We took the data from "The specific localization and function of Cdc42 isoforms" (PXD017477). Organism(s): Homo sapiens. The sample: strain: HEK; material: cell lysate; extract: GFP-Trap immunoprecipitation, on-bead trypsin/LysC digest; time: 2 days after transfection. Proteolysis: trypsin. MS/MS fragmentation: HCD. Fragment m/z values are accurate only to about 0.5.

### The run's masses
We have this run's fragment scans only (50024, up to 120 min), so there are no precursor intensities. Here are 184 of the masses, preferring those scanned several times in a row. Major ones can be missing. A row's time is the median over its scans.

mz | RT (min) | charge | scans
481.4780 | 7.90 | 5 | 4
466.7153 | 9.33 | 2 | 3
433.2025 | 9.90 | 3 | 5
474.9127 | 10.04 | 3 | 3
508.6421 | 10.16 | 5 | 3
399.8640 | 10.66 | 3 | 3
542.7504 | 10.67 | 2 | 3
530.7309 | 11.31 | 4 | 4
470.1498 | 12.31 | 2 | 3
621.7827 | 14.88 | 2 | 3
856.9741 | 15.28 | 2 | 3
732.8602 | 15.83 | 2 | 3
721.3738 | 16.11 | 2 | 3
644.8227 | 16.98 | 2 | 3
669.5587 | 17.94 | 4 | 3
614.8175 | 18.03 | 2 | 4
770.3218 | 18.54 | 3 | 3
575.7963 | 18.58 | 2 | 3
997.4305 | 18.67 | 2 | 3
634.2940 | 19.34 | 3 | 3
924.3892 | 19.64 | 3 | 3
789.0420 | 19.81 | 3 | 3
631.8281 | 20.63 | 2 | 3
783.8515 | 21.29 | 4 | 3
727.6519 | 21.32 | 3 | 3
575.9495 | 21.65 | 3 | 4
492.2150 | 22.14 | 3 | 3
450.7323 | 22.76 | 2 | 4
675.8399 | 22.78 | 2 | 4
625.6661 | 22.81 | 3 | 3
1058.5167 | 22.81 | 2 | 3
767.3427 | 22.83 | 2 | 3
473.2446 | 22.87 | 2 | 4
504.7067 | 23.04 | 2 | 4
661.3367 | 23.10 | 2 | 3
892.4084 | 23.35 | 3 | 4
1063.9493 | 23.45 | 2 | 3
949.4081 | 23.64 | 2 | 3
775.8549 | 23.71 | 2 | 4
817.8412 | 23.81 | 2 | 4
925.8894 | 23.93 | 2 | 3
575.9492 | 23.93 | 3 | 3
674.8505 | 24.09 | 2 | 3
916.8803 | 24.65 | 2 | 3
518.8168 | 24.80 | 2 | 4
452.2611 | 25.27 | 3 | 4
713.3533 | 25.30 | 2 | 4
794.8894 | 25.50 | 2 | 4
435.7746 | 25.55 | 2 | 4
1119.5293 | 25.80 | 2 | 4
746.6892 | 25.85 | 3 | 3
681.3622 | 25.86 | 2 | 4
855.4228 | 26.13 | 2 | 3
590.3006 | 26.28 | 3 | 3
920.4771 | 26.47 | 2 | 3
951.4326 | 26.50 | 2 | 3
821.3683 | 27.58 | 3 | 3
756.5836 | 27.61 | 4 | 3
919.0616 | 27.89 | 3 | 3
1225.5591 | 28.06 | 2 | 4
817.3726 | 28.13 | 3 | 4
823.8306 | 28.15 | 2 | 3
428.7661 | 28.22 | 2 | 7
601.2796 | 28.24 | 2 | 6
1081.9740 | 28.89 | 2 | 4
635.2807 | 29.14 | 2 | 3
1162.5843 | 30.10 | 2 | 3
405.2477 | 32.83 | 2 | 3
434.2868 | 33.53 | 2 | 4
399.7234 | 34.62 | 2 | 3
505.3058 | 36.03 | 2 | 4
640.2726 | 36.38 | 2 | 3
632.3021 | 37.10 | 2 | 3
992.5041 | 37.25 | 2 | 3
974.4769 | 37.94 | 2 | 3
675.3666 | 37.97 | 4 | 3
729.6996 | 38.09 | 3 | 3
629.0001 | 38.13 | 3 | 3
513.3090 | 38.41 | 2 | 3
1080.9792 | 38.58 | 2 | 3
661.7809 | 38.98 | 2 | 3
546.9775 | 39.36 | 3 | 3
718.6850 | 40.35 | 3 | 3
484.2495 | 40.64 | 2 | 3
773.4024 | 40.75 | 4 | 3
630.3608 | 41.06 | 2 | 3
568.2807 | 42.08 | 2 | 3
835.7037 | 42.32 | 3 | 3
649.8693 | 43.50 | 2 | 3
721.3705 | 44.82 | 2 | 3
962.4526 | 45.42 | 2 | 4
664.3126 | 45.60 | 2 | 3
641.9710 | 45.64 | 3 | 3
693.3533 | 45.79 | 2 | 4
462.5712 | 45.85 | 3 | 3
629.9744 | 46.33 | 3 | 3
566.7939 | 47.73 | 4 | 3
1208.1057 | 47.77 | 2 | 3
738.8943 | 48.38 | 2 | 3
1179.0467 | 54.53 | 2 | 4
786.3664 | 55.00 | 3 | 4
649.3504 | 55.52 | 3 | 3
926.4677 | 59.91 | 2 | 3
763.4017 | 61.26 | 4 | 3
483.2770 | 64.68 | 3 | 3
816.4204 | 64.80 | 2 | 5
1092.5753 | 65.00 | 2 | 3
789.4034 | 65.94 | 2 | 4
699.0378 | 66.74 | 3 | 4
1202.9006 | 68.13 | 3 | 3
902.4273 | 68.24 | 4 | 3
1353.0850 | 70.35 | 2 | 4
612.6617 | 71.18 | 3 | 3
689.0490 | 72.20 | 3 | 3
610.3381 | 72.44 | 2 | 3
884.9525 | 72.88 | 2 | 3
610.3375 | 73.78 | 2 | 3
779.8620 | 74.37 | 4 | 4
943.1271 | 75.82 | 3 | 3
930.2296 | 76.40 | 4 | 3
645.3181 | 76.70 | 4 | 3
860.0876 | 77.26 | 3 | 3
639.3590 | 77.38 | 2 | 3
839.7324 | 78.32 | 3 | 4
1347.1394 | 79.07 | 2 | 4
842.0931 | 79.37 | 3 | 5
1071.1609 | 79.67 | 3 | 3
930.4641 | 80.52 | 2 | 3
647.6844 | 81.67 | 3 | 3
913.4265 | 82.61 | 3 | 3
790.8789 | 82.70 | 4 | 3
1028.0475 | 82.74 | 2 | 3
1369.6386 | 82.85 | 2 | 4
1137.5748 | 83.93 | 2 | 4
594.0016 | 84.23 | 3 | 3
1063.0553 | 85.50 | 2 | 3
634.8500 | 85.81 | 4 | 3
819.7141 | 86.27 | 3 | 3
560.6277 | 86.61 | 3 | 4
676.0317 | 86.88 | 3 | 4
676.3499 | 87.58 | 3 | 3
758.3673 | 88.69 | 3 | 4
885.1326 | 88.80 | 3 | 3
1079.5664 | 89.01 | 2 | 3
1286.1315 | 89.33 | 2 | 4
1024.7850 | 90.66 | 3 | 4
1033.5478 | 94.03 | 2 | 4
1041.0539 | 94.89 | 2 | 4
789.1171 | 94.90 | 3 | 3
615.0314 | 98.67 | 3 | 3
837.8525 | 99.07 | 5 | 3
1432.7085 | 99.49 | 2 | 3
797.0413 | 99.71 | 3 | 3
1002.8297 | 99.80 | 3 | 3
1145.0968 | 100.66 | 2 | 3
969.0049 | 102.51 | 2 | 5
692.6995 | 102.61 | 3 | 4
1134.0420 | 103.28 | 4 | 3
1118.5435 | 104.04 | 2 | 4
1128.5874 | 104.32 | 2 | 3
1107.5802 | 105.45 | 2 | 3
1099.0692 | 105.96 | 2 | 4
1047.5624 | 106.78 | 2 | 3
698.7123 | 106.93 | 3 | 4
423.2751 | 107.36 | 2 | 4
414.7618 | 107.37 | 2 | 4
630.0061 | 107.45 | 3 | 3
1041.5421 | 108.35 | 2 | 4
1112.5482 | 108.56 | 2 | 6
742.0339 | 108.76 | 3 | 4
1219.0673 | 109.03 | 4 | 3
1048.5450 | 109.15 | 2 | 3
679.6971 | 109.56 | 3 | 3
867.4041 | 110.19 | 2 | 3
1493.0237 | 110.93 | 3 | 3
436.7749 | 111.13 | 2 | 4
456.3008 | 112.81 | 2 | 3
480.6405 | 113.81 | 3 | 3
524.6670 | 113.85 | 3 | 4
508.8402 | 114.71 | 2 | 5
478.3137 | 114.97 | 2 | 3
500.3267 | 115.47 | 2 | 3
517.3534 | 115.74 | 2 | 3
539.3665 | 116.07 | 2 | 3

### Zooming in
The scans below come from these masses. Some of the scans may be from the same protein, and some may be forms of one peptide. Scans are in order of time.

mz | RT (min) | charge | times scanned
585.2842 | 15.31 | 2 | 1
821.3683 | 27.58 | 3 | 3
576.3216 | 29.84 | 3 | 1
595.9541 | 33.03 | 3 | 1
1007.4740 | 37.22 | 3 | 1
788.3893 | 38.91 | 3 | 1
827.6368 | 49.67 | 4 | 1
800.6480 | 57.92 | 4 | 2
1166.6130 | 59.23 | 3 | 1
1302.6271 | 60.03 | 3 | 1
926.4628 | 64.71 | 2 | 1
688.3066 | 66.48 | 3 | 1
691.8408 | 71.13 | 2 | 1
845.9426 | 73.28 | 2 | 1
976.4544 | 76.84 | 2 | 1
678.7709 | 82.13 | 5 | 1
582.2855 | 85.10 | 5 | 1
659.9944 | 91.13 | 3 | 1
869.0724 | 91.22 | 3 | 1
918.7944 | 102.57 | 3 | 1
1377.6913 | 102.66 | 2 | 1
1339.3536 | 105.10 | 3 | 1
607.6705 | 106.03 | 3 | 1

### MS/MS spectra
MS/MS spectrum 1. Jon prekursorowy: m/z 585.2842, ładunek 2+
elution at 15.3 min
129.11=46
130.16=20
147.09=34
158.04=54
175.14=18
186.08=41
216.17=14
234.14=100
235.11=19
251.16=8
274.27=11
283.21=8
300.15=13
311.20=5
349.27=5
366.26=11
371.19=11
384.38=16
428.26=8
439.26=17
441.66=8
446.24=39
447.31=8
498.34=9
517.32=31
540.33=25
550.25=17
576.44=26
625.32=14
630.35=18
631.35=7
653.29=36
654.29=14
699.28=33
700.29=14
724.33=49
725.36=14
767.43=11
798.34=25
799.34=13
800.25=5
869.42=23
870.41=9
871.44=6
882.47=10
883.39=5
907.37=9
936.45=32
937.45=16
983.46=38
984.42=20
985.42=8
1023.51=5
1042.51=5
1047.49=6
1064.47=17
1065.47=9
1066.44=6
Suggested sequence: ACLDHLAPDSK, 90%
From: Ras GTPase-activating-like protein IQGAP3 (IQGAP3, Q86VI3)
Peak labels: {"y2": 234.14, "b7": 724.33, "y1-H2O": 129.11, "y4": 446.24, "b6": 653.29, "y1 or a2": 147.09, "b9": 936.45, "y5": 517.32, "precursor-H2O^2": 576.44, "b5": 540.33, "y6": 630.35, "b2": 175.14, "y10^2": 550.25, "b9 13C": 937.45, "y7^2": 384.38, "b6 13C": 654.29, "y2-H2O": 216.17, "b7 13C": 725.36, "a6": 625.32, "y7": 767.43, "y8": 882.47, "y9^2": 498.34, "y4 13C": 447.31, "y8^2": 441.66, "y4-H2O": 428.26, "y6 13C": 631.35, "b10": 1023.51, "y8 13C": 883.39, "y3": 349.27}

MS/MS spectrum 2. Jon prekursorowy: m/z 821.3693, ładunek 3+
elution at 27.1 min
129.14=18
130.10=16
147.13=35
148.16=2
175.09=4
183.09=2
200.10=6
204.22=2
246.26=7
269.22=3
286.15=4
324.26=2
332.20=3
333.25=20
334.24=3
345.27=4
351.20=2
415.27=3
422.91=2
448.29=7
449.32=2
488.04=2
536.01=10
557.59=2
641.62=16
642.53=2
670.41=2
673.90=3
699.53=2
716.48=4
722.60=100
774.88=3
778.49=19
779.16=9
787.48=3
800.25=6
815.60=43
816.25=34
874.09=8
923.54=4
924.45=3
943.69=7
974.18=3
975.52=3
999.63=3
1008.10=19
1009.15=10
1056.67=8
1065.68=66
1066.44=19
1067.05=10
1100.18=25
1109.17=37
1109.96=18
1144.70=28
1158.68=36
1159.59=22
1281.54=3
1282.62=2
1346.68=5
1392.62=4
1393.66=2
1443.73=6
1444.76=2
Suggested sequence: none found

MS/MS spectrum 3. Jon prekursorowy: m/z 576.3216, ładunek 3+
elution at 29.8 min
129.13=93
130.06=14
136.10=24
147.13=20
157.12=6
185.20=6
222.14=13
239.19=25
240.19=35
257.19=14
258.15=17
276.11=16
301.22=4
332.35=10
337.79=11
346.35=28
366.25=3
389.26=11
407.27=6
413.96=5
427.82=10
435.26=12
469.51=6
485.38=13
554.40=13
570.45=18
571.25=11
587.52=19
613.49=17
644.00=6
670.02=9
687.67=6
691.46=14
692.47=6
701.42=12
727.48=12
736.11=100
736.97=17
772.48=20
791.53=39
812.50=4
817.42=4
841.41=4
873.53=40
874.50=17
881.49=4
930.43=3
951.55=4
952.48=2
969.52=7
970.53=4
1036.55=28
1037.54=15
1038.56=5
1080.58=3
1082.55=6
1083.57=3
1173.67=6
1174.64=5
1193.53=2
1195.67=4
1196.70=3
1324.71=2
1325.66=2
Suggested sequence: KQPSLHYTAAQLLEK, 99%
From: Ras GTPase-activating-like protein IQGAP3 (IQGAP3, Q86VI3)
Peak labels: {"y13^2": 736.11, "y1-H2O or b2^2": 129.13, "y8": 873.53, "b2-NH3": 240.19, "y9": 1036.55, "b6^2": 346.35, "b2-H2O": 239.19, "imm. Y": 136.10, "y7": 772.48, "y1": 147.13, "y10^2": 587.52, "precursor-H2O^3": 570.45, "y2-H2O": 258.15, "b11^2": 613.49, "y8 13C": 874.50, "y2": 276.11, "y9 13C": 1037.54, "b2": 257.19, "b6": 691.46, "b5": 554.40, "y6": 701.42, "y3": 389.26, "b7^2": 427.82, "b12^2": 670.02, "y12^2": 687.67, "b6 13C": 692.47, "y11^2": 644.00, "y10": 1173.67, "b10-NH3": 1080.58}

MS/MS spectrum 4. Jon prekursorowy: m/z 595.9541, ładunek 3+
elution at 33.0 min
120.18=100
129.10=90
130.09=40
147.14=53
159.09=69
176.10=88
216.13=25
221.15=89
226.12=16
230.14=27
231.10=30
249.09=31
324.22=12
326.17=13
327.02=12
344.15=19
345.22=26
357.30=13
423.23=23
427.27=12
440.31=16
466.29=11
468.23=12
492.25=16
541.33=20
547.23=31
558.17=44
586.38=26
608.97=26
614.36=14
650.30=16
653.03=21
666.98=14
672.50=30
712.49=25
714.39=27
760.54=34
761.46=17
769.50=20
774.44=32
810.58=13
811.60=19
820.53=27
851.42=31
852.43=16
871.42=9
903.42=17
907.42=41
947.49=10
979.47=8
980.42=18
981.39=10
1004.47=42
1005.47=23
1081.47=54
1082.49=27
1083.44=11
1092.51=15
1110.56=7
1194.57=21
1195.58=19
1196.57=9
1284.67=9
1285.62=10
Suggested sequence: FTNTQITEHYSTCIK, 90%
From: Condensin complex subunit 2 (NCAPH, Q15003)
Peak labels: {"imm. F": 120.18, "y1-H2O": 129.10, "a2": 221.15, "y9": 1081.47, "y1": 147.14, "y13-H2O^2": 760.54, "y7": 851.42, "b2": 249.09, "y14^3": 547.23, "b2-H2O": 231.10, "y6": 714.39, "y9 13C": 1082.49, "b14^2": 820.53, "y3-H2O or b3-H2O": 345.22, "y12^2 or b12^2": 712.49, "y10": 1194.57, "b11-H2O^2 or y11-H2O^2": 653.03, "y13^2": 769.50, "y9^2": 541.33, "b14-H2O^2 or y14-NH3^2": 811.60, "y10 13C": 1195.58, "y8": 980.42, "y7 13C": 852.43, "b8^2": 468.23, "y8 13C": 981.39}

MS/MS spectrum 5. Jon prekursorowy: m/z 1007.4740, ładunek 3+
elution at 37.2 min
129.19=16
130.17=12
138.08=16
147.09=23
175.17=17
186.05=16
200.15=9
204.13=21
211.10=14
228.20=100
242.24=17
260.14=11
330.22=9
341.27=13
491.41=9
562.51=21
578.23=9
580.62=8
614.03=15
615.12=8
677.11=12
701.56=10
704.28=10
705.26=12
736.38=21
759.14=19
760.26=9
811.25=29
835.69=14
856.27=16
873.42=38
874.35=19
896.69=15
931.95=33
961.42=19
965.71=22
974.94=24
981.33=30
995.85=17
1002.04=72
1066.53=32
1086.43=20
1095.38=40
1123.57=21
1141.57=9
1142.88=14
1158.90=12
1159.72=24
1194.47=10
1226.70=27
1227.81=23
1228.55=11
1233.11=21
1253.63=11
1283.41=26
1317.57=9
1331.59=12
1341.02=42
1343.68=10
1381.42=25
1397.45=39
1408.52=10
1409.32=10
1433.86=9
Suggested sequence: VQIDTFKENENGEYTEHLHSASCQIK, 90%
From: Alpha-globin transcription factor CP2 (TFCP2, Q12800)
Peak labels: {"b2": 228.20, "y23^2": 1341.02, "y19^2": 1095.38, "y24^2": 1397.45, "y8": 873.42, "y24^3": 931.95, "y22^2": 1283.41, "b24^2": 1381.42, "y1": 147.09, "y10^2 or y15-H2O^3": 562.51, "y10": 1123.57, "y7": 736.38, "y8 13C": 874.35, "y13^2": 759.14, "b8": 961.42, "y2-H2O": 242.24, "y1-H2O": 129.19, "b2-NH3": 211.10, "b3": 341.27, "y23-H2O^2": 1331.59, "y20^2": 1158.90, "y2": 260.14, "b6": 704.28, "b23^2": 1317.57, "y4": 491.41, "y5": 578.23, "a2": 200.15}

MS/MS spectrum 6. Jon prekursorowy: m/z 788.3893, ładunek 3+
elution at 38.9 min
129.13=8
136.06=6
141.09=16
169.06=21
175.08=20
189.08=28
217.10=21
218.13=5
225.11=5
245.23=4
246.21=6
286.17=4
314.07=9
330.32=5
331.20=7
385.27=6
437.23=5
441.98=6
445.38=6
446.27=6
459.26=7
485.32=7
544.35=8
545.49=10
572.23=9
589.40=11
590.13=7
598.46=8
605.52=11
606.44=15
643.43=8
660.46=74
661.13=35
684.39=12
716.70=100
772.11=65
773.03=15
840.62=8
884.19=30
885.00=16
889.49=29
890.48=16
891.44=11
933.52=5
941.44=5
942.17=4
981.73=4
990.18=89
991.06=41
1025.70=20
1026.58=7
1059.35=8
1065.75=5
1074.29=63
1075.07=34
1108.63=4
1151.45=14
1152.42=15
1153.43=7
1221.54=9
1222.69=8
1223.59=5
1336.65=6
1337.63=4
Suggested sequence: SEPAPDSHPHLSPEALGYFRR, 99%
From: Nucleolar protein 9 (NOP9, Q86U38)
Peak labels: {"y19^3": 716.70, "y17^2": 990.18, "y17^3": 660.46, "y13^2": 772.11, "y19^2": 1074.29, "y15^2": 884.19, "a2": 189.08, "b2": 217.10, "y1": 175.08, "y18^2": 1025.70, "b7": 684.39, "y10-H2O^2": 589.40, "b3": 314.07, "y14^2": 840.62, "y10^2": 598.46, "y2": 331.20, "y7^2": 441.98, "imm. Y": 136.06, "b4": 385.27, "y16^2": 941.44, "y9": 1108.63, "a3": 286.17}

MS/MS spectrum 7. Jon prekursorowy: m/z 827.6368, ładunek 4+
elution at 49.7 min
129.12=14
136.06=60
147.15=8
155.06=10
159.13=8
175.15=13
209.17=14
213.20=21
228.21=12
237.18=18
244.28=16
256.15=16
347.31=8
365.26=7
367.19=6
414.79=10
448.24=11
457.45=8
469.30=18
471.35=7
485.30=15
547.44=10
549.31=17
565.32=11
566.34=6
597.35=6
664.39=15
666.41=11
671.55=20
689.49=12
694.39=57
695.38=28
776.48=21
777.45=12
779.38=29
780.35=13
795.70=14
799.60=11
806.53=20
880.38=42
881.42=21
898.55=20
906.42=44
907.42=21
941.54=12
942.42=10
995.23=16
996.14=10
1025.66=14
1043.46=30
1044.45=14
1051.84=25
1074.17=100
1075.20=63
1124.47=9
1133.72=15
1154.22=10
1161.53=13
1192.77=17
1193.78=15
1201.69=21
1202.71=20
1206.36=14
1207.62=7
Suggested sequence: HVQSLEPDPGTPGSERTEALYYTDDTAMAR, 99%
From: ADP-ribosylhydrolase ARH3 (ADPRS, Q9NX46)
Peak labels: {"y19^2": 1074.17, "imm. Y": 136.06, "b6": 694.39, "b8": 906.42, "y8": 880.38, "y9": 1043.46, "y7": 779.38, "b6 13C": 695.38, "y8 13C": 881.42, "b8 13C": 907.42, "y22^2": 1201.69, "b2": 237.18, "y5": 549.31, "y22-H2O^2": 1192.77, "b19^2": 995.23, "y6": 664.39, "a2": 209.17, "y9 13C": 1044.45, "y18^2": 1025.66, "b11": 1161.53, "y7 13C": 780.35, "y1": 175.15, "y2-H2O": 228.21, "a6": 666.41, "y4": 448.24, "b5": 565.32, "b3": 365.26, "b17^3": 597.35}

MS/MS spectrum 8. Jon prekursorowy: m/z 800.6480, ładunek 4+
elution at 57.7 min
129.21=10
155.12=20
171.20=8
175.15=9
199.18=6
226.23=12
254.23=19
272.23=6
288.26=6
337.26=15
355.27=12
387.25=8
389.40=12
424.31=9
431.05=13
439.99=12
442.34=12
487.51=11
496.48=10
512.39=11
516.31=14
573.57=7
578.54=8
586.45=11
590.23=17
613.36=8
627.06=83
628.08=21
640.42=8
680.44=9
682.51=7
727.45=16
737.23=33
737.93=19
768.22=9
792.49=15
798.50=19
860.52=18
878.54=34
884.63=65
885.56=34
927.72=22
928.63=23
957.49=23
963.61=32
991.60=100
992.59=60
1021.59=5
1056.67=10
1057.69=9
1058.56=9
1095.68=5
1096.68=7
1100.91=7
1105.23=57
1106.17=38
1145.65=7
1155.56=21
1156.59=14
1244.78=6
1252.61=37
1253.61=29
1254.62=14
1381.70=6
Suggested sequence: TPPRDLPTIPGVTSPSSDEPPMEASQSHLR, 99%
From: Eukaryotic translation initiation factor 4E-binding protein 1 (EIF4EBP1, Q13541)
Peak labels: {"b9": 991.60, "y11^2": 627.06, "y16^2": 884.63, "b9 13C": 992.59, "y21^2": 1105.23, "y11": 1252.61, "b8": 878.54, "y21^3": 737.23, "a9": 963.61, "y11 13C": 1253.61, "y10": 1155.56, "y7": 798.50, "b8-H2O": 860.52, "y16^3": 590.23, "y6": 727.45, "y14^2": 792.49, "y10 13C": 1156.59, "b7^2": 389.40, "b8^2": 439.99, "y4": 512.39, "b9^2": 496.48, "y20^2": 1056.67, "b6": 680.44, "y9": 1058.56, "a4": 424.31, "y1": 175.15, "a2": 171.20, "y5": 640.42, "y10^2": 578.54, "b11^2": 573.57, "b11": 1145.65, "y2": 288.26, "b12": 1244.78, "b2": 199.18, "y12": 1381.70}

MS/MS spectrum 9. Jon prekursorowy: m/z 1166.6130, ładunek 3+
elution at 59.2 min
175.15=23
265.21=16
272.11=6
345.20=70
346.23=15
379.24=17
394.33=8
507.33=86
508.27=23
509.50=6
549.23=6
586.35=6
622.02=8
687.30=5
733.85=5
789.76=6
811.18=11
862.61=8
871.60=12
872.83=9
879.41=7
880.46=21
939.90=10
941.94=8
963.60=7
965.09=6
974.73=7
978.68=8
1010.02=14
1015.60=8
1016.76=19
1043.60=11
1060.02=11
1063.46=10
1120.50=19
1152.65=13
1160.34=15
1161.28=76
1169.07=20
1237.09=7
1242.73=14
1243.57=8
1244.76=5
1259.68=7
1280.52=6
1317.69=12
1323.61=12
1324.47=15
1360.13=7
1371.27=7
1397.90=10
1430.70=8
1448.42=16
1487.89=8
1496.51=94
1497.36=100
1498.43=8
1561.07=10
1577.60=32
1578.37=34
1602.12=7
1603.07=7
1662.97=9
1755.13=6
Suggested sequence: unidentified

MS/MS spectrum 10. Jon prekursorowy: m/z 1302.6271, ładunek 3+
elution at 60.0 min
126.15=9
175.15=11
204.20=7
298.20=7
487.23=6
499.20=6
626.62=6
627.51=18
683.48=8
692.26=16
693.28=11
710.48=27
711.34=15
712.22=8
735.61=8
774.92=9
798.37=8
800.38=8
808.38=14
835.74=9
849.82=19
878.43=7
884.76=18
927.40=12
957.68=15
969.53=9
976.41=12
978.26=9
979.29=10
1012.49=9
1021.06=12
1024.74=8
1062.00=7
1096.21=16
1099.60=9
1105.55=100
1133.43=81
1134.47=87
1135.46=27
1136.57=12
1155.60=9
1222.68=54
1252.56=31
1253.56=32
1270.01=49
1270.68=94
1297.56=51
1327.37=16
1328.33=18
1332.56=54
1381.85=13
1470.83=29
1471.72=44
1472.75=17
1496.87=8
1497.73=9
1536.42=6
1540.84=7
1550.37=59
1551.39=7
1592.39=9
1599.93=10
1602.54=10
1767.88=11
Suggested sequence: NSPVTKT(+79.97)PPRDLPTIPGVTSPSSDEPPMEASQSHLR, 45%; NS(+79.97)PVTKTPPRDLPTIPGVTSPSSDEPPMEASQSHLR, 25%; NSPVTKTPPRDLPTIPGVTS(+79.97)PSSDEPPMEASQSHLR, 5%; NSPVTKTPPRDLPT(+79.97)IPGVTSPSSDEPPMEASQSHLR, 5%
These differ only in where the modification sits.
From: Eukaryotic translation initiation factor 4E-binding protein 1 (EIF4EBP1, Q13541)
Peak labels under the best match: {"precursor-H3PO4^3": 1270.01, "y11": 1252.56, "b7-H3PO4 or y6-NH3": 710.48, "b15^2": 849.82, "b6": 627.51, "y21-H2O^2": 1096.21, "b26-H3PO4^2": 1327.37, "b7": 808.38, "y12": 1381.85, "b20-H3PO4^2": 1021.06, "b18^2": 976.41, "y8": 927.40, "y1": 175.15, "y16": 1767.88, "b15-H3PO4": 1599.93, "y22^3": 774.92, "y10": 1155.60, "y18-H2O^2": 969.53, "y13 13C": 1497.73, "y13": 1496.87, "y7": 798.37, "b15-H3PO4^2": 800.38, "y29-H2O^2": 1540.84, "y25^3": 878.43, "b5": 499.20, "y11^2": 626.62}

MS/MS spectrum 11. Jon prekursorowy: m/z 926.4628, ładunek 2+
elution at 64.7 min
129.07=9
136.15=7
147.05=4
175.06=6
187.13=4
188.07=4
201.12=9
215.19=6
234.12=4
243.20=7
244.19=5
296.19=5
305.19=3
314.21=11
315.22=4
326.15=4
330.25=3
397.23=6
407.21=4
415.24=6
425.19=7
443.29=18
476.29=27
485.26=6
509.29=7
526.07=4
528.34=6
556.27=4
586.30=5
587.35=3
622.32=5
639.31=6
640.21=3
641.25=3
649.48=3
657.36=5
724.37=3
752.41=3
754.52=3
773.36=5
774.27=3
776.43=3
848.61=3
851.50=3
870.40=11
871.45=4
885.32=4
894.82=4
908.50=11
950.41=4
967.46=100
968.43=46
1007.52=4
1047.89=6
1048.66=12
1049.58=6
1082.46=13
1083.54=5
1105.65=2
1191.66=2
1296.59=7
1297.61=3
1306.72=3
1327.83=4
Suggested sequence: ELAEITLDPPPNCSAGPK, 90%
From: Ubiquitin-conjugating enzyme E2 E2 (UBE2E2, Q96LR5) (or a close relative)
Peak labels: {"y10": 967.46, "y10 13C": 968.43, "b4": 443.29, "y11": 1082.46, "y9": 870.40, "b3": 314.21, "y1-H2O": 129.07, "y13": 1296.59, "b2": 243.20, "b4-H2O": 425.19, "a2": 215.19, "a5": 528.34, "b6-H2O": 639.31, "a4": 415.24, "y2": 244.19, "y11 13C": 1083.54, "y8": 773.36, "b3-H2O": 296.19, "b6": 657.36, "b5": 556.27, "b8": 885.32, "y10-NH3": 950.41, "y9 13C": 871.45, "y1": 147.05, "y8 13C": 774.27, "y13 13C": 1297.61, "b7-H2O": 752.41}

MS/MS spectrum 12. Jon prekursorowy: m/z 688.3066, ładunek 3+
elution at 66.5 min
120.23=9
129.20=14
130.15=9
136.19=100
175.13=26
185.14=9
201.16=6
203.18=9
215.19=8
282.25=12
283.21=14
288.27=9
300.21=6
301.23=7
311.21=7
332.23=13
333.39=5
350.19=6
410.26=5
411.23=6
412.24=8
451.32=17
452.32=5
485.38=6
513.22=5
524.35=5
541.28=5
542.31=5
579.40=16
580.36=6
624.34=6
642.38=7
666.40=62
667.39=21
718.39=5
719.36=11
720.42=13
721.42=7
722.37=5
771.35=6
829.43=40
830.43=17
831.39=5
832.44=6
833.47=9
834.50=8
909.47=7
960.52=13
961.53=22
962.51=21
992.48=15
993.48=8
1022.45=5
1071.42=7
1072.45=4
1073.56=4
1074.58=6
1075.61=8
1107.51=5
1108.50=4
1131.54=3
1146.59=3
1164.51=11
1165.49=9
Suggested sequence: TTFYEEQGDYYSQYIR, 99%
From: Ras GTPase-activating-like protein IQGAP3 (IQGAP3, Q86VI3)
Peak labels: {"imm. Y": 136.19, "y5": 666.40, "y6": 829.43, "y1": 175.13, "y5 13C": 667.39, "y6 13C": 830.43, "y3": 451.32, "y4": 579.40, "y7": 992.48, "b3-H2O": 332.23, "y9": 1164.51, "b2": 203.18, "y9 13C": 1165.49, "y2": 288.27, "imm. F": 120.23, "b2-H2O": 185.14, "y7 13C": 993.48, "b5": 642.38, "b9": 1071.42, "b3": 350.19, "b5-H2O": 624.34, "b6": 771.35, "y4 13C": 580.36, "y3 13C": 452.32, "b4": 513.22, "y8": 1107.51, "b9 13C": 1072.45, "y8 13C": 1108.50, "y9-H2O": 1146.59}

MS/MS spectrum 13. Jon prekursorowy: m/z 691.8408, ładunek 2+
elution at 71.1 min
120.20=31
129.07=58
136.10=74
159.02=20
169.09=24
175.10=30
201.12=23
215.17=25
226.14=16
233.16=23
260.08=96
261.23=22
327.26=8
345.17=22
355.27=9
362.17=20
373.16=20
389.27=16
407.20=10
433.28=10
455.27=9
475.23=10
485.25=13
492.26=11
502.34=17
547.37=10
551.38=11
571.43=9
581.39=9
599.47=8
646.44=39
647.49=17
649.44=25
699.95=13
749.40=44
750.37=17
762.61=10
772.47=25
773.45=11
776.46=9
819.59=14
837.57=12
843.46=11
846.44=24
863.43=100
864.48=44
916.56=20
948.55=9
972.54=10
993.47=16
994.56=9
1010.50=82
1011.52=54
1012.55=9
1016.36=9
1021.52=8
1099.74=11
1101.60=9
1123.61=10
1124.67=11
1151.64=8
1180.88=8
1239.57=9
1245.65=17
Suggested sequence: SGDLFNCGSLTIR, 90%
From: 2-oxoisovalerate dehydrogenase subunit beta, mitochondrial (BCKDHB, P21953)
Peak labels: {"y8": 863.43, "b3": 260.08, "y9": 1010.50, "y9 13C": 1011.52, "y8 13C": 864.48, "y7": 749.40, "y6": 646.44, "imm. F": 120.20, "y1": 175.10, "y8-NH3": 846.44, "a4": 345.17, "b4": 373.16, "y7 13C": 750.37, "y6 13C": 647.49, "y4": 502.34, "y3": 389.27, "y9-NH3": 993.47, "a5": 492.26, "y10": 1123.61, "y9-NH3 13C": 994.56}

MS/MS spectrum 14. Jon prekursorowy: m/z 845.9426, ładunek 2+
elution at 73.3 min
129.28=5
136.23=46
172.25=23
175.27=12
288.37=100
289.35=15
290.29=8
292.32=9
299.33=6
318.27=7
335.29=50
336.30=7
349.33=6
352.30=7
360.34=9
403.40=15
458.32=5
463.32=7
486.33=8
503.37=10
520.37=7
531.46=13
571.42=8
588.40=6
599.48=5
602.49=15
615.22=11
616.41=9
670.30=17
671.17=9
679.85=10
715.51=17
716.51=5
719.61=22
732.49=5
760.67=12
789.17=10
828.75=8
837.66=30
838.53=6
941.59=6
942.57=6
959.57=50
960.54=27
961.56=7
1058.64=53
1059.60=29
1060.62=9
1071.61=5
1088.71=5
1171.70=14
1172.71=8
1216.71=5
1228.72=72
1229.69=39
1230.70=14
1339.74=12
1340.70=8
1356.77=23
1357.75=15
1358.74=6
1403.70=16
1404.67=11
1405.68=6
Suggested sequence: NGYQGLVDELAKDIR, 99%
From: Ras GTPase-activating-like protein IQGAP3 (IQGAP3, Q86VI3)
Peak labels: {"y2": 288.37, "y11": 1228.72, "y9": 1058.64, "y8": 959.57, "b3": 335.29, "imm. Y": 136.23, "y11 13C": 1229.69, "y9 13C": 1059.60, "y8 13C": 960.54, "y12": 1356.77, "b2": 172.25, "y6": 715.51, "b13": 1403.70, "y3": 403.40, "y12 13C": 1357.75, "y5": 602.49, "y10": 1171.70, "y4": 531.46, "y1": 175.27, "y13^2": 760.67, "y12-NH3": 1339.74, "b13 13C": 1404.67, "y11^2 or b6-H2O": 615.22, "y14^2": 789.17, "b5-NH3": 503.37, "y10 13C": 1172.71, "y12-NH3 13C": 1340.70, "b3-NH3": 318.27, "b5": 520.37, "b4": 463.32, "y8-NH3": 942.57, "y8-H2O": 941.59, "b10-H2O": 1071.61, "y6 13C": 716.51, "b7": 732.49}

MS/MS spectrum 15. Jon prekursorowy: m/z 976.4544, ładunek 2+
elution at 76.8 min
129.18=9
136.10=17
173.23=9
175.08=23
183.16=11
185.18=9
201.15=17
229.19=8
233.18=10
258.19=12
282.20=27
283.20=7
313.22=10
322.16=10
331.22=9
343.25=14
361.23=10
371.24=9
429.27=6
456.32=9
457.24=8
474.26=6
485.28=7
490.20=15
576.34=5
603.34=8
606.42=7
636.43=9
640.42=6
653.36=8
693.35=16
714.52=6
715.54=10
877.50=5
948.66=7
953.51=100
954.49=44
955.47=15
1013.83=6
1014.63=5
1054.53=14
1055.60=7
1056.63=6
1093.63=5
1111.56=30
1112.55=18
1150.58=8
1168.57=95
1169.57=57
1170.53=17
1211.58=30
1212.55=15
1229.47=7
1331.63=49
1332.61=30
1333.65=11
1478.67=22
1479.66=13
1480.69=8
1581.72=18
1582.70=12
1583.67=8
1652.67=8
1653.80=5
Suggested sequence: LSVACFYGGTPYGGQFER, 90%
From: Nucleolar RNA helicase 2 (DDX21, Q9NR30)
Peak labels: {"y8": 953.51, "y11": 1168.57, "y11 13C": 1169.57, "y12": 1331.63, "y8 13C": 954.49, "y10": 1111.56, "y12 13C": 1332.61, "b3-H2O": 282.20, "y1": 175.08, "y13": 1478.67, "y14": 1581.72, "y10 13C": 1112.55, "imm. Y": 136.10, "b2": 201.15, "y6": 693.35, "a4": 343.25, "y9": 1054.53, "y13 13C": 1479.66, "y14 13C": 1582.70, "b2-H2O": 183.16, "a2": 173.23, "b4": 371.24, "b5-H2O": 456.32, "y5": 636.43, "y11-H2O": 1150.58, "b6-H2O": 603.34, "y15": 1652.67, "y9 13C": 1055.60, "b5": 474.26, "y10-H2O": 1093.63, "y15 13C": 1653.80}

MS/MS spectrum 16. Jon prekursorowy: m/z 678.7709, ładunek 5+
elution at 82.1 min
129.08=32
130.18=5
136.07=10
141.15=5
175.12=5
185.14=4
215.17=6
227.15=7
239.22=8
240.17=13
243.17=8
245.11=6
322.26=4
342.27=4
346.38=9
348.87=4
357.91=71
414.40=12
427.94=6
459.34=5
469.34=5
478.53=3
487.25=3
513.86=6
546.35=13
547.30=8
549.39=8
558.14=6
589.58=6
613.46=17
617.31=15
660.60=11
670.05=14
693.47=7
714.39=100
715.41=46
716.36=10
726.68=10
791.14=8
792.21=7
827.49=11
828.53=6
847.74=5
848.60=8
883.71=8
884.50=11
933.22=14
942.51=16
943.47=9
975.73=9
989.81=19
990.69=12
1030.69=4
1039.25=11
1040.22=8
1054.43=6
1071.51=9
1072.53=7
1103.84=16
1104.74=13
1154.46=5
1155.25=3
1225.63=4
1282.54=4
Relative to scan 3, the neutral mass is about 1662.88 Da heavier. Shared peaks include that scan's b6^2, b7^2, b11^2 and b12^2.
Suggested sequence: KQPSLHYTAAQLLEKGVLVEIEDLPASHFR, 99%
From: Ras GTPase-activating-like protein IQGAP3 (IQGAP3, Q86VI3)
Peak labels: {"y6": 714.39, "y6^2": 357.91, "y6 13C": 715.41, "b2^2": 129.08, "b18^2": 989.81, "b11^2": 613.46, "b20^2": 1103.84, "y8": 942.51, "y5": 617.31, "b17^2": 933.22, "b12^2": 670.05, "y4": 546.35, "b2-NH3": 240.17, "y7^2": 414.40, "y7": 827.49, "b19^2": 1039.25, "b13^2": 726.68, "imm. Y": 136.07, "y8 13C": 943.47, "y9": 1071.51, "b6^2": 346.38, "b14^2": 791.14, "b2-H2O": 239.22, "b16^2": 883.71, "b10^2": 549.39, "y9 13C": 1072.53, "y9-NH3": 1054.43, "b9^2": 513.86, "b7^2": 427.94, "y7 13C": 828.53, "y1": 175.12, "y3": 459.34, "y2": 322.26, "b11": 1225.63}

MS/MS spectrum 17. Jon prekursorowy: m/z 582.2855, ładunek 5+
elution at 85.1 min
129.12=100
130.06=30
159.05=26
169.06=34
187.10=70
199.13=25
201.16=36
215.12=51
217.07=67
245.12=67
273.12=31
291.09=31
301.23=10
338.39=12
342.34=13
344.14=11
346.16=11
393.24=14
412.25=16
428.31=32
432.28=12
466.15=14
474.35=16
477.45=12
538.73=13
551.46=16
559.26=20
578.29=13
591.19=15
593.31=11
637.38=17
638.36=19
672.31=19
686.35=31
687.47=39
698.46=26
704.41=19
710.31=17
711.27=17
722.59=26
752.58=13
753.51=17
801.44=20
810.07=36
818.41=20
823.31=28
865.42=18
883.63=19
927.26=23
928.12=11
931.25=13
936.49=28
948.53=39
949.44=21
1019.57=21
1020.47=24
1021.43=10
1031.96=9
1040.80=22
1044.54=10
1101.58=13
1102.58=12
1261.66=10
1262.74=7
Suggested sequence: VDEFVTHNLSFDEINKAFELMHSGK, 99%
From: Alcohol dehydrogenase class-3 (ADH5, P11766)
Peak labels: {"y1-H2O": 129.12, "a2": 187.10, "b2": 215.12, "y8": 948.53, "y14^2": 810.07, "y4": 428.31, "y3": 291.09, "y16^2": 927.26, "y18^2": 1040.80, "y8 13C": 949.44, "y9": 1019.57, "y7": 801.44, "y5": 559.26, "y15^2": 883.63, "y6": 672.31, "y13^2": 752.58, "b3": 344.14, "y11": 1261.66, "y11 13C": 1262.74}

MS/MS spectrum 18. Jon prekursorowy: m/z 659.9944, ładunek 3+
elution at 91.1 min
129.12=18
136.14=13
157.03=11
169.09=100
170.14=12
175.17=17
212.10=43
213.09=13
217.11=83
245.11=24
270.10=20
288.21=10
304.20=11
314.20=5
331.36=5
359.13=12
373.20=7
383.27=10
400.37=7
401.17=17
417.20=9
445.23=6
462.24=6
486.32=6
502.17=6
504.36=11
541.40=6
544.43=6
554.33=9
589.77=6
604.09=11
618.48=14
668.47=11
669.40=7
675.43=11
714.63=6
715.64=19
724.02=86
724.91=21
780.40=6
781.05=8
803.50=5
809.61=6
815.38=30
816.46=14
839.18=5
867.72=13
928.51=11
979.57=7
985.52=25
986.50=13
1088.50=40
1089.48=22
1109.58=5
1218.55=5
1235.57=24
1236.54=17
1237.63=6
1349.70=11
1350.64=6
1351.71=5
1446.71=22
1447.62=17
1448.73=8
Suggested sequence: LMSSLPNFCGIFNHLER, 90%
From: KH domain-containing RNA-binding protein QKI (QKI, Q96PU8)
Peak labels: {"y12^2": 724.02, "a2": 217.11, "y9": 1088.50, "y6": 815.38, "y8": 985.52, "b2": 245.11, "y10": 1235.57, "y12": 1446.71, "y9 13C": 1089.48, "y1": 175.17, "y10 13C": 1236.54, "b4-H2O": 401.17, "y12 13C": 1447.62, "y6 13C": 816.46, "y10^2": 618.48, "y8 13C": 986.50, "y15^2": 867.72, "y5": 668.47, "y11": 1349.70, "y7": 928.51, "y1-H2O": 157.03, "y11^2": 675.43, "y2 or a3": 304.20, "a5": 504.36, "y3": 417.20, "y4": 554.33, "y11 13C": 1350.64, "y13^2": 780.40, "y10-NH3": 1218.55, "b3-H2O": 314.20}

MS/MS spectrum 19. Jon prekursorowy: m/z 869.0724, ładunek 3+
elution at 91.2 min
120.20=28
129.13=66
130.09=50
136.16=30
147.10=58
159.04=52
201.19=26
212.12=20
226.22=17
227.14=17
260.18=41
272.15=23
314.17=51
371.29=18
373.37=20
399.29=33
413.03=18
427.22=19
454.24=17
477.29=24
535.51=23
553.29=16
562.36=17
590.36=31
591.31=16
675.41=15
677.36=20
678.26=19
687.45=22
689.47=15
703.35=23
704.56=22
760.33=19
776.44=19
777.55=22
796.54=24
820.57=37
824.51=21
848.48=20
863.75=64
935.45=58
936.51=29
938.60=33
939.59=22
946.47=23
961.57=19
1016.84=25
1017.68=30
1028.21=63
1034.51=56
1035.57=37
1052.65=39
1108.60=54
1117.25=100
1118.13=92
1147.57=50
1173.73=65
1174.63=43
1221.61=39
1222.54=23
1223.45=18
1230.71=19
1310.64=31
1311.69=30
Suggested sequence: CD[-18.0106]VDRLAFSCIWEM[+15.9949]NHNAEILK, 25%; CDVD[-18.0106]RLAFSCIWEM[+15.9949]NHNAEILK, 5%
These differ only in where the modification sits.
From: Exosome complex exonuclease RRP44 (DIS3, Q9Y2L1), if the peptide is right
Peak labels under the best match: {"b19^2": 1117.25, "y1-H2O": 129.13, "b20^2": 1173.73, "y1": 147.10, "imm. W": 159.04, "y2": 260.18, "b18^2": 1052.65, "b21^3": 820.57, "y8": 938.60, "imm. F": 120.20, "b2": 201.19, "b17^2": 1016.84, "a3": 272.15, "y8 13C": 939.59, "y6": 687.45, "y7": 824.51, "y3": 373.37, "y16^2": 961.57, "y7^2": 413.03, "b5-H2O": 553.29}

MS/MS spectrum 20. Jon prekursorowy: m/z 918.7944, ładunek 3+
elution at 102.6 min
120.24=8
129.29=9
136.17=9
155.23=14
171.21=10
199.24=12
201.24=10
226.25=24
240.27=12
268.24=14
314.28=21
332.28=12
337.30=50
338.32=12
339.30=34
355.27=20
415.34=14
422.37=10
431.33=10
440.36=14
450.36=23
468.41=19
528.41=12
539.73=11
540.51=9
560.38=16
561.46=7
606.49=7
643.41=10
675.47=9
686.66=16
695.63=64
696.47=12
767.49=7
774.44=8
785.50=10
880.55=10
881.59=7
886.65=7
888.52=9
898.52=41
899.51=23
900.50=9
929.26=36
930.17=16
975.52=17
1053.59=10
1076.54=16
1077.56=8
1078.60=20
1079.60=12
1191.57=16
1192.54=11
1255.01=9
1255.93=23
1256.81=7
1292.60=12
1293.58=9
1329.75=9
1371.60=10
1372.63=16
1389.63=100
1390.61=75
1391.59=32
Suggested sequence: MSLVEPQIPGISIPTDTSNMDLNGPK, 99%
From: Exosome complex exonuclease RRP44 (DIS3, Q9Y2L1)
Peak labels: {"y13": 1389.63, "y13 13C": 1390.61, "y13^2": 695.63, "b8": 898.52, "y18^2": 929.26, "y2-H2O": 226.25, "b8 13C": 899.51, "b3-H2O": 314.28, "y9": 975.52, "b5": 560.38, "y11": 1191.57, "y13-NH3": 1372.63, "y10": 1076.54, "y4": 415.34, "b3": 332.28, "y12": 1292.60, "y5": 528.41, "y11 13C": 1192.54, "b8-H2O or y17^2": 880.55, "b7": 785.50, "y6": 643.41, "b4": 431.33, "y12 13C": 1293.58, "y8": 888.52, "y10 13C": 1077.56, "y7": 774.44, "b5 13C": 561.46, "b7-H2O": 767.49}

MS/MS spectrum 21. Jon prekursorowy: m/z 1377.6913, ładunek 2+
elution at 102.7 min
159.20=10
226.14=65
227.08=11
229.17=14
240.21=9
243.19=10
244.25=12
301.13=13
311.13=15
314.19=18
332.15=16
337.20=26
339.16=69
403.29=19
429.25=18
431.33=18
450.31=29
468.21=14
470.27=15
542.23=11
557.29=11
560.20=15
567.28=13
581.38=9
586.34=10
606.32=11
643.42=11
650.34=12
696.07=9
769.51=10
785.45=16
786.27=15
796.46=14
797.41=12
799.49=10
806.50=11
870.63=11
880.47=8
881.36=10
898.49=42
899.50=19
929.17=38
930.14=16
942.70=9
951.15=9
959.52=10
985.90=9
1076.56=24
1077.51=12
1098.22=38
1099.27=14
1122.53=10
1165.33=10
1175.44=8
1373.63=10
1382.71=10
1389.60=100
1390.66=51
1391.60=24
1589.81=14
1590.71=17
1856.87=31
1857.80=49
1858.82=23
The same neutral mass as scan 20, at another charge and at about the same time. Shared peaks include scan 20's b4, b5, b7, b8, y6, y10, y13 and y18^2.
Suggested sequence: MSLVEPQIPGISIPTDTSNMDLNGPK, 90%
From: Exosome complex exonuclease RRP44 (DIS3, Q9Y2L1)
Peak labels: {"y13": 1389.60, "y2-H2O": 226.14, "y13 13C": 1390.66, "b8": 898.49, "y21^2": 1098.22, "y18^2": 929.17, "y18": 1856.87, "y10": 1076.56, "b8 13C": 899.50, "a4": 403.29, "b4": 431.33, "b3-H2O": 314.19, "y15 13C": 1590.71, "b7": 785.45, "b3": 332.15, "b5": 560.20, "y15": 1589.81, "y3": 301.13, "y2": 244.25, "y10 13C": 1077.51, "y6": 643.42, "b5-H2O": 542.23, "b8-NH3": 881.36, "b8-H2O": 880.47}

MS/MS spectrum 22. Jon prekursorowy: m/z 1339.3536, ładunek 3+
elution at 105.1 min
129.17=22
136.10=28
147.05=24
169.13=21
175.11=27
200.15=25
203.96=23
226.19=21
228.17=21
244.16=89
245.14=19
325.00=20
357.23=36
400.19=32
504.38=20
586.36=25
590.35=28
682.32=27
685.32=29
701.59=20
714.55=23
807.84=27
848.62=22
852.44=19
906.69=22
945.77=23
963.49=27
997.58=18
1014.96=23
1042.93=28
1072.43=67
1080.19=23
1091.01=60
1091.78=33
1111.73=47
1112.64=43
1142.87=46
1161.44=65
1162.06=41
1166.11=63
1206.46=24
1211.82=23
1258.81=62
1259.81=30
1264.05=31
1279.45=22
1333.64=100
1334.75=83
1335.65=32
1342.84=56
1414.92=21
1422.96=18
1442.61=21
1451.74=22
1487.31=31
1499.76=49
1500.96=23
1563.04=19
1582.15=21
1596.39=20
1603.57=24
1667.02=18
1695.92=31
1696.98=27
Suggested sequence: NLGDVGEKETETEVLLLEHDVPHQPFSQAVLSFLPK, 90%
From: Exosome complex exonuclease RRP44 (DIS3, Q9Y2L1)
Peak labels: {"y2": 244.16, "b21^2": 1161.44, "b20^2": 1111.73, "b31^3": 1142.87, "y3": 357.23, "b4": 400.19, "y15": 1695.92, "y34^3": 1264.05, "y26^2": 1487.31, "b7": 685.32, "b15^2": 807.84, "y15 13C": 1696.98, "a2": 200.15, "y32^3": 1206.46, "y1": 147.05, "y1-H2O": 129.17, "y15^2": 848.62, "y2-H2O": 226.19, "b2": 228.17, "y4": 504.38, "b23^3": 852.44, "y25^2": 1422.96}

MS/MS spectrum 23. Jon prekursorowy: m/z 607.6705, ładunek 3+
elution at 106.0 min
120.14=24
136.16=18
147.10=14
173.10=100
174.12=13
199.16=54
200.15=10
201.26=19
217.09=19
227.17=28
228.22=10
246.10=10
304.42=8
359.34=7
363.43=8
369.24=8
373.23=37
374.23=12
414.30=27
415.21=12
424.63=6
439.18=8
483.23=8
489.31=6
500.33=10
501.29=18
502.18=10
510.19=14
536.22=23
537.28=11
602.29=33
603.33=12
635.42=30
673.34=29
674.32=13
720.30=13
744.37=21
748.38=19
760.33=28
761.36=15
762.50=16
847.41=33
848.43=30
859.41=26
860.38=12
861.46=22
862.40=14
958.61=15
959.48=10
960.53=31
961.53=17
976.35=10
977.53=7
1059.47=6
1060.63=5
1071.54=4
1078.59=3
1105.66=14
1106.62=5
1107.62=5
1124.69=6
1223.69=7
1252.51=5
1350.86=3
Suggested sequence: ILPFQYVLCAATSPAVK, 90%
From: Alpha-globin transcription factor CP2 (TFCP2, Q12800)
Peak labels: {"a2": 199.16, "y9": 847.41, "y6": 602.29, "y10": 960.53, "y7": 673.34, "b2": 227.17, "y4": 414.30, "imm. F": 120.14, "b7": 861.46, "y8 or b6-H2O": 744.37, "y5": 501.29, "imm. Y": 136.16, "y10 13C": 961.53, "b6": 762.50, "b7 13C": 862.40, "y1": 147.10, "y7 13C": 674.32, "y6 13C": 603.33, "y2": 246.10, "y5-H2O": 483.23, "y9^2": 424.63, "y13": 1350.86}

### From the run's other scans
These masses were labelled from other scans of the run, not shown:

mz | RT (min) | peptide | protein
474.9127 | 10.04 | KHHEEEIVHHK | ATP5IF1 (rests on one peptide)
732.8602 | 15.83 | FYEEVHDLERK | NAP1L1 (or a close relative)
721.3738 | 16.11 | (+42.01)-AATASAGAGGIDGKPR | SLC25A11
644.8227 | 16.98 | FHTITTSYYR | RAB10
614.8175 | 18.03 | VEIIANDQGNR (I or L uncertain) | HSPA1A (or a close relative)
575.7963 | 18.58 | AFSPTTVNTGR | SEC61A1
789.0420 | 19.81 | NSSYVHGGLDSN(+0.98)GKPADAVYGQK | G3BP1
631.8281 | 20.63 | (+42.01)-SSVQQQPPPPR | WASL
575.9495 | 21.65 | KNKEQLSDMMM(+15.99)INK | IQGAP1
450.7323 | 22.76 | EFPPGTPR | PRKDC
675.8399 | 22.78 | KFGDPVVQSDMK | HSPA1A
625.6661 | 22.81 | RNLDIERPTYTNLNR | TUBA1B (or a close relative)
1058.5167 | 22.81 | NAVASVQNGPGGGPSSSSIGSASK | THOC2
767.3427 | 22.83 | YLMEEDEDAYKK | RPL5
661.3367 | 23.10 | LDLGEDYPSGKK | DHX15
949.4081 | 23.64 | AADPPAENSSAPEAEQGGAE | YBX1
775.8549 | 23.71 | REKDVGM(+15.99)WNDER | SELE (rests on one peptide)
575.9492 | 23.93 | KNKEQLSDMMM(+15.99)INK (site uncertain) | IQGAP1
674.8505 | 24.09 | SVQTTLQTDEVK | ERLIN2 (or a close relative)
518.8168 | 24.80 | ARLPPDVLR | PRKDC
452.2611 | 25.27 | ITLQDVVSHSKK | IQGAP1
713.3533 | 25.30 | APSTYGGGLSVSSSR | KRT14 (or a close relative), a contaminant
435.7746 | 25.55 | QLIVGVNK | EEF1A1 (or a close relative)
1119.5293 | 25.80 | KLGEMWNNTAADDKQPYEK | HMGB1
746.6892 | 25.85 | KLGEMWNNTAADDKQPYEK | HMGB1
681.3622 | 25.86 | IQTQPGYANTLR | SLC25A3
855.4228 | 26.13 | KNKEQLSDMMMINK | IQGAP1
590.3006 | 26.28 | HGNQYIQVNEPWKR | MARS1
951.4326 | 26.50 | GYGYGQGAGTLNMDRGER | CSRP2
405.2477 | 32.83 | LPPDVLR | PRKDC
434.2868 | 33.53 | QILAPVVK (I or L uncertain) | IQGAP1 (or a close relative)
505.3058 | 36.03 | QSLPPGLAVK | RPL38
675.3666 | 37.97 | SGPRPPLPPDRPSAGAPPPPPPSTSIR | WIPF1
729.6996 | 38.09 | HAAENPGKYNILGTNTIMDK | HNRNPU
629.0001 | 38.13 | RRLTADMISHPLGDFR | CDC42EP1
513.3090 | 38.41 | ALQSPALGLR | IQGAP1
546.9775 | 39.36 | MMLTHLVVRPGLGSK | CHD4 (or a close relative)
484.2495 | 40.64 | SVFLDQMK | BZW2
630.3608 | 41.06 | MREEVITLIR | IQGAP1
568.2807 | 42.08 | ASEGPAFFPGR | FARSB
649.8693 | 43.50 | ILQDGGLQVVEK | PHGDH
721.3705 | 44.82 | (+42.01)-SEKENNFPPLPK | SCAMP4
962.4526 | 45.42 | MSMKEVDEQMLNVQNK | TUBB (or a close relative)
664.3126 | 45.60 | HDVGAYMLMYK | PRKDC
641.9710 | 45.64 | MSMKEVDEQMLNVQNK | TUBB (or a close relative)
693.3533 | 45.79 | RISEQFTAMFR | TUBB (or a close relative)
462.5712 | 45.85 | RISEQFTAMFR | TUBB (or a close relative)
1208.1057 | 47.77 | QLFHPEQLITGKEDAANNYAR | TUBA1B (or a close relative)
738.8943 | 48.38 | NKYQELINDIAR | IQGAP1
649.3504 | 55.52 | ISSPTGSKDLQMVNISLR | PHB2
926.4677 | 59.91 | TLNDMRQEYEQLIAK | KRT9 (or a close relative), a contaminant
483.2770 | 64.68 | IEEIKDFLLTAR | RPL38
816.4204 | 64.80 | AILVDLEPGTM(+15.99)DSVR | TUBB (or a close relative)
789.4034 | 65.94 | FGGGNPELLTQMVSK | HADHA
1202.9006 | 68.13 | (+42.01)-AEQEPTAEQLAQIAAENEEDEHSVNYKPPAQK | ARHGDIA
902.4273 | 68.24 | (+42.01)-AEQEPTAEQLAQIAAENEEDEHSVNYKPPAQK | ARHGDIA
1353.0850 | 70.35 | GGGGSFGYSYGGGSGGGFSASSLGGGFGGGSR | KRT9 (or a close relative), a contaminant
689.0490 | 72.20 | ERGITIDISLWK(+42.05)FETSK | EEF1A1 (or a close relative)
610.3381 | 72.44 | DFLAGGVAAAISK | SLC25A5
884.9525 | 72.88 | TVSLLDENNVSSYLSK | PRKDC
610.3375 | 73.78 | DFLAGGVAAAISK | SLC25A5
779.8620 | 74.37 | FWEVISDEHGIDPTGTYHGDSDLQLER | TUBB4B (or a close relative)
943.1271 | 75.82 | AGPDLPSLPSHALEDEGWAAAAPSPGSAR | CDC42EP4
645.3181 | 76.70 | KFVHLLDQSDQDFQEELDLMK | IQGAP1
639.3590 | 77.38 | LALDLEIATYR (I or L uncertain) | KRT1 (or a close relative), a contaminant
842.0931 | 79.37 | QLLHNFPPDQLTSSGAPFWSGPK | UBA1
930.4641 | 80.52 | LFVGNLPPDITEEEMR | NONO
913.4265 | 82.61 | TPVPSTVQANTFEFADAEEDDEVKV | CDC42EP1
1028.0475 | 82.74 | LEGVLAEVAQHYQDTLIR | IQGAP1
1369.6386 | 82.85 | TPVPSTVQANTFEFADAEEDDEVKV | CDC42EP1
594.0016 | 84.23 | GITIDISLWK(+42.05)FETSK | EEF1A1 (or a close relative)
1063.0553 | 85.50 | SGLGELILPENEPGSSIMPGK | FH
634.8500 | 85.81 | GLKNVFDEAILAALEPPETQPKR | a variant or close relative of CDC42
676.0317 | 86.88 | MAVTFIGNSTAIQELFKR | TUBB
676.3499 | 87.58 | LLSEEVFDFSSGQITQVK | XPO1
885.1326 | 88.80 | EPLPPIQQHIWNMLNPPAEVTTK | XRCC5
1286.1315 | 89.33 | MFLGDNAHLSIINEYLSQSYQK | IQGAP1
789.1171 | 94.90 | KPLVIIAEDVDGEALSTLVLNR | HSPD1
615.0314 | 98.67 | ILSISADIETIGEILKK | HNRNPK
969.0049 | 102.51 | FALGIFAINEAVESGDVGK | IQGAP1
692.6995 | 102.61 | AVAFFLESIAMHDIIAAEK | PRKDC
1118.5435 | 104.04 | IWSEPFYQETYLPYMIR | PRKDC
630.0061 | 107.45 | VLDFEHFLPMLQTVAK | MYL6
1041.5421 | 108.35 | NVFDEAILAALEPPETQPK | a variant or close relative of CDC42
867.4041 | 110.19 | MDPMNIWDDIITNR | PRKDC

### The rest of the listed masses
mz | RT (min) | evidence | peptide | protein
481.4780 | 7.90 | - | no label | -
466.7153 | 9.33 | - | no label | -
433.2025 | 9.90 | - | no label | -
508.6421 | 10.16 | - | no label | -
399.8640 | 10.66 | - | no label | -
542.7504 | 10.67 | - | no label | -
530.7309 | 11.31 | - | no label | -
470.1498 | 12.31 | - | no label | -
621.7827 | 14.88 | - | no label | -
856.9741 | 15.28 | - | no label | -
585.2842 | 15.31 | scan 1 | ACLDHLAPDSK | IQGAP3
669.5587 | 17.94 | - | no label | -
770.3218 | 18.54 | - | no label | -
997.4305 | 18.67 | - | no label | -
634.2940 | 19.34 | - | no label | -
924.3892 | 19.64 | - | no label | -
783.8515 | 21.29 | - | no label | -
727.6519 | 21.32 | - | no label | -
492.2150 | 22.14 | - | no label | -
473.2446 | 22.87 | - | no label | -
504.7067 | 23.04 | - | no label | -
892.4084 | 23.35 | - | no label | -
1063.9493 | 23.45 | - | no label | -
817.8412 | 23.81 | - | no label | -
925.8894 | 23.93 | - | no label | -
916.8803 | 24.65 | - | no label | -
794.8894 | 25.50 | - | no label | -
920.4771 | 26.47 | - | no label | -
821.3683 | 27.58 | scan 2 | no label | -
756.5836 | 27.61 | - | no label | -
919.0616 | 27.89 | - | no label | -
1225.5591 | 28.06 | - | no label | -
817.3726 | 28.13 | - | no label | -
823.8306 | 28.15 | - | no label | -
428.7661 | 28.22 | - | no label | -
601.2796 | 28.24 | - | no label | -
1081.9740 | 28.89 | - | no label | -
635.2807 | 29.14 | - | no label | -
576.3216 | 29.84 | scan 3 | KQPSLHYTAAQLLEK | IQGAP3
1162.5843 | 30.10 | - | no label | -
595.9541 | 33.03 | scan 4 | FTNTQITEHYSTCIK | NCAPH
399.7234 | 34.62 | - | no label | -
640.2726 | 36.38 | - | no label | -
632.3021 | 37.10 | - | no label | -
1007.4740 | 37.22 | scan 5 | VQIDTFKENENGEYTEHLHSASCQIK | TFCP2
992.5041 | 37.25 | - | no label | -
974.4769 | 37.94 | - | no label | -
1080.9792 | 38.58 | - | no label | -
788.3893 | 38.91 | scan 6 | SEPAPDSHPHLSPEALGYFRR | NOP9
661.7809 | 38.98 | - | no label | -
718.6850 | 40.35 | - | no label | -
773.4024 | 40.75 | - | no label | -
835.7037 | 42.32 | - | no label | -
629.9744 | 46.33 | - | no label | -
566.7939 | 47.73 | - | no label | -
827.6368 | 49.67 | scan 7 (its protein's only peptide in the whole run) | HVQSLEPDPGTPGSERTEALYYTDDTAMAR | ADPRS (rests on one peptide)
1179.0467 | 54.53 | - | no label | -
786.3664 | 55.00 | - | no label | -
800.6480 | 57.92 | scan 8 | TPPRDLPTIPGVTSPSSDEPPMEASQSHLR | EIF4EBP1
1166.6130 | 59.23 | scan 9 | no label | -
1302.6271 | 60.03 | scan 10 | NSPVTKT(+79.97)PPRDLPTIPGVTSPSSDEPPMEASQSHLR (site uncertain) | EIF4EBP1
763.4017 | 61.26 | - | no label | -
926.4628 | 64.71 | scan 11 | ELAEITLDPPPNCSAGPK | UBE2E2 (or a close relative)
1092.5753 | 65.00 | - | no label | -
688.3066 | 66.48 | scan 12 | TTFYEEQGDYYSQYIR | IQGAP3
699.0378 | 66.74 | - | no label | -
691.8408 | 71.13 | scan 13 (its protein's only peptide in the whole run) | SGDLFNCGSLTIR | BCKDHB (rests on one peptide)
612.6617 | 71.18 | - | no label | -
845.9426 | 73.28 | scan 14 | NGYQGLVDELAKDIR | IQGAP3
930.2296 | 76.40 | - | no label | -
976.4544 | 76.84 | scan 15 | LSVACFYGGTPYGGQFER | DDX21
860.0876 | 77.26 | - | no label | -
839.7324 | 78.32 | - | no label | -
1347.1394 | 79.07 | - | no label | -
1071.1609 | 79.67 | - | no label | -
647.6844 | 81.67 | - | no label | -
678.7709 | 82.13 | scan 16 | KQPSLHYTAAQLLEKGVLVEIEDLPASHFR | IQGAP3
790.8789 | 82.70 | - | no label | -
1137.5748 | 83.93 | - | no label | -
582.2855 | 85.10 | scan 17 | VDEFVTHNLSFDEINKAFELMHSGK | ADH5
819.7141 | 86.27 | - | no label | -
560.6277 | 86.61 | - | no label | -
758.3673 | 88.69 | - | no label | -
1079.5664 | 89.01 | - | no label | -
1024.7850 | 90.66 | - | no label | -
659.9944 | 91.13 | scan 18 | LMSSLPNFCGIFNHLER | QKI
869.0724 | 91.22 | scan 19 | CD[-18.0106]VDRLAFSCIWEM[+15.9949]NHNAEILK (only a guess) | DIS3, if the peptide is right
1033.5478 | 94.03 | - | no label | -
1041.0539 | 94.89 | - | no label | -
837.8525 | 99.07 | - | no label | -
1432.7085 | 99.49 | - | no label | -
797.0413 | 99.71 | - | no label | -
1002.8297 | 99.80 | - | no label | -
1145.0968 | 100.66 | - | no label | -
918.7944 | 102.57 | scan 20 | MSLVEPQIPGISIPTDTSNMDLNGPK | DIS3
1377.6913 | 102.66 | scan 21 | MSLVEPQIPGISIPTDTSNMDLNGPK | DIS3
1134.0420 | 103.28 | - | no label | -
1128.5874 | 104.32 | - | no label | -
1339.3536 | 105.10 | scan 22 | NLGDVGEKETETEVLLLEHDVPHQPFSQAVLSFLPK | DIS3
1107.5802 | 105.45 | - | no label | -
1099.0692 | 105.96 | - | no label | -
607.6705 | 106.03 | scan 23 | ILPFQYVLCAATSPAVK | TFCP2
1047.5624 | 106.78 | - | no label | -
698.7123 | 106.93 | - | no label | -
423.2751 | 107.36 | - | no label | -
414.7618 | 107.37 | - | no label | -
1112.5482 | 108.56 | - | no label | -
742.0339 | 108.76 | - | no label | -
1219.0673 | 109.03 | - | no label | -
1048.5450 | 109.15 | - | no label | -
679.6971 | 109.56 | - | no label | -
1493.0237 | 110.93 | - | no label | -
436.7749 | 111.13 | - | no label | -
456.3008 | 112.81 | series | probably an ethoxylated polymer, one of a series 44.026 Da apart in neutral mass | -
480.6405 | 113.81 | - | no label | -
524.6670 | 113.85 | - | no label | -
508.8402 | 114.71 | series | probably an ethoxylated polymer, one of a series 44.026 Da apart in neutral mass | -
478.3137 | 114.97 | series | probably an ethoxylated polymer, one of a series 44.026 Da apart in neutral mass | -
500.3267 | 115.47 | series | probably an ethoxylated polymer, one of a series 44.026 Da apart in neutral mass | -
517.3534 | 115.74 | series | probably an ethoxylated polymer, one of a series 44.026 Da apart in neutral mass | -
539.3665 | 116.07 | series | probably an ethoxylated polymer, one of a series 44.026 Da apart in neutral mass | -

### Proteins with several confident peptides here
- Scans 1, 3, 12, 14 and 16: 5 peptides of Ras GTPase-activating-like protein IQGAP3 (IQGAP3, Q86VI3). These scans cover residues 1457-1471, 1498-1524 and 1531-1560 of its 1631 residues.
- Scans 5 and 23: 2 peptides of Alpha-globin transcription factor CP2 (TFCP2, Q12800). These scans cover residues 64-80 and 211-236 of its 502 residues.
- Scans 8 and 10: 2 peptides of Eukaryotic translation initiation factor 4E-binding protein 1 (EIF4EBP1, Q13541). These scans cover residues 64-99 of its 118 residues.
- Scans 20, 21 and 22: 2 peptides of Exosome complex exonuclease RRP44 (DIS3, Q9Y2L1). These scans cover residues 419-454 and 925-950 of its 958 residues. Scan 19 may belong here too.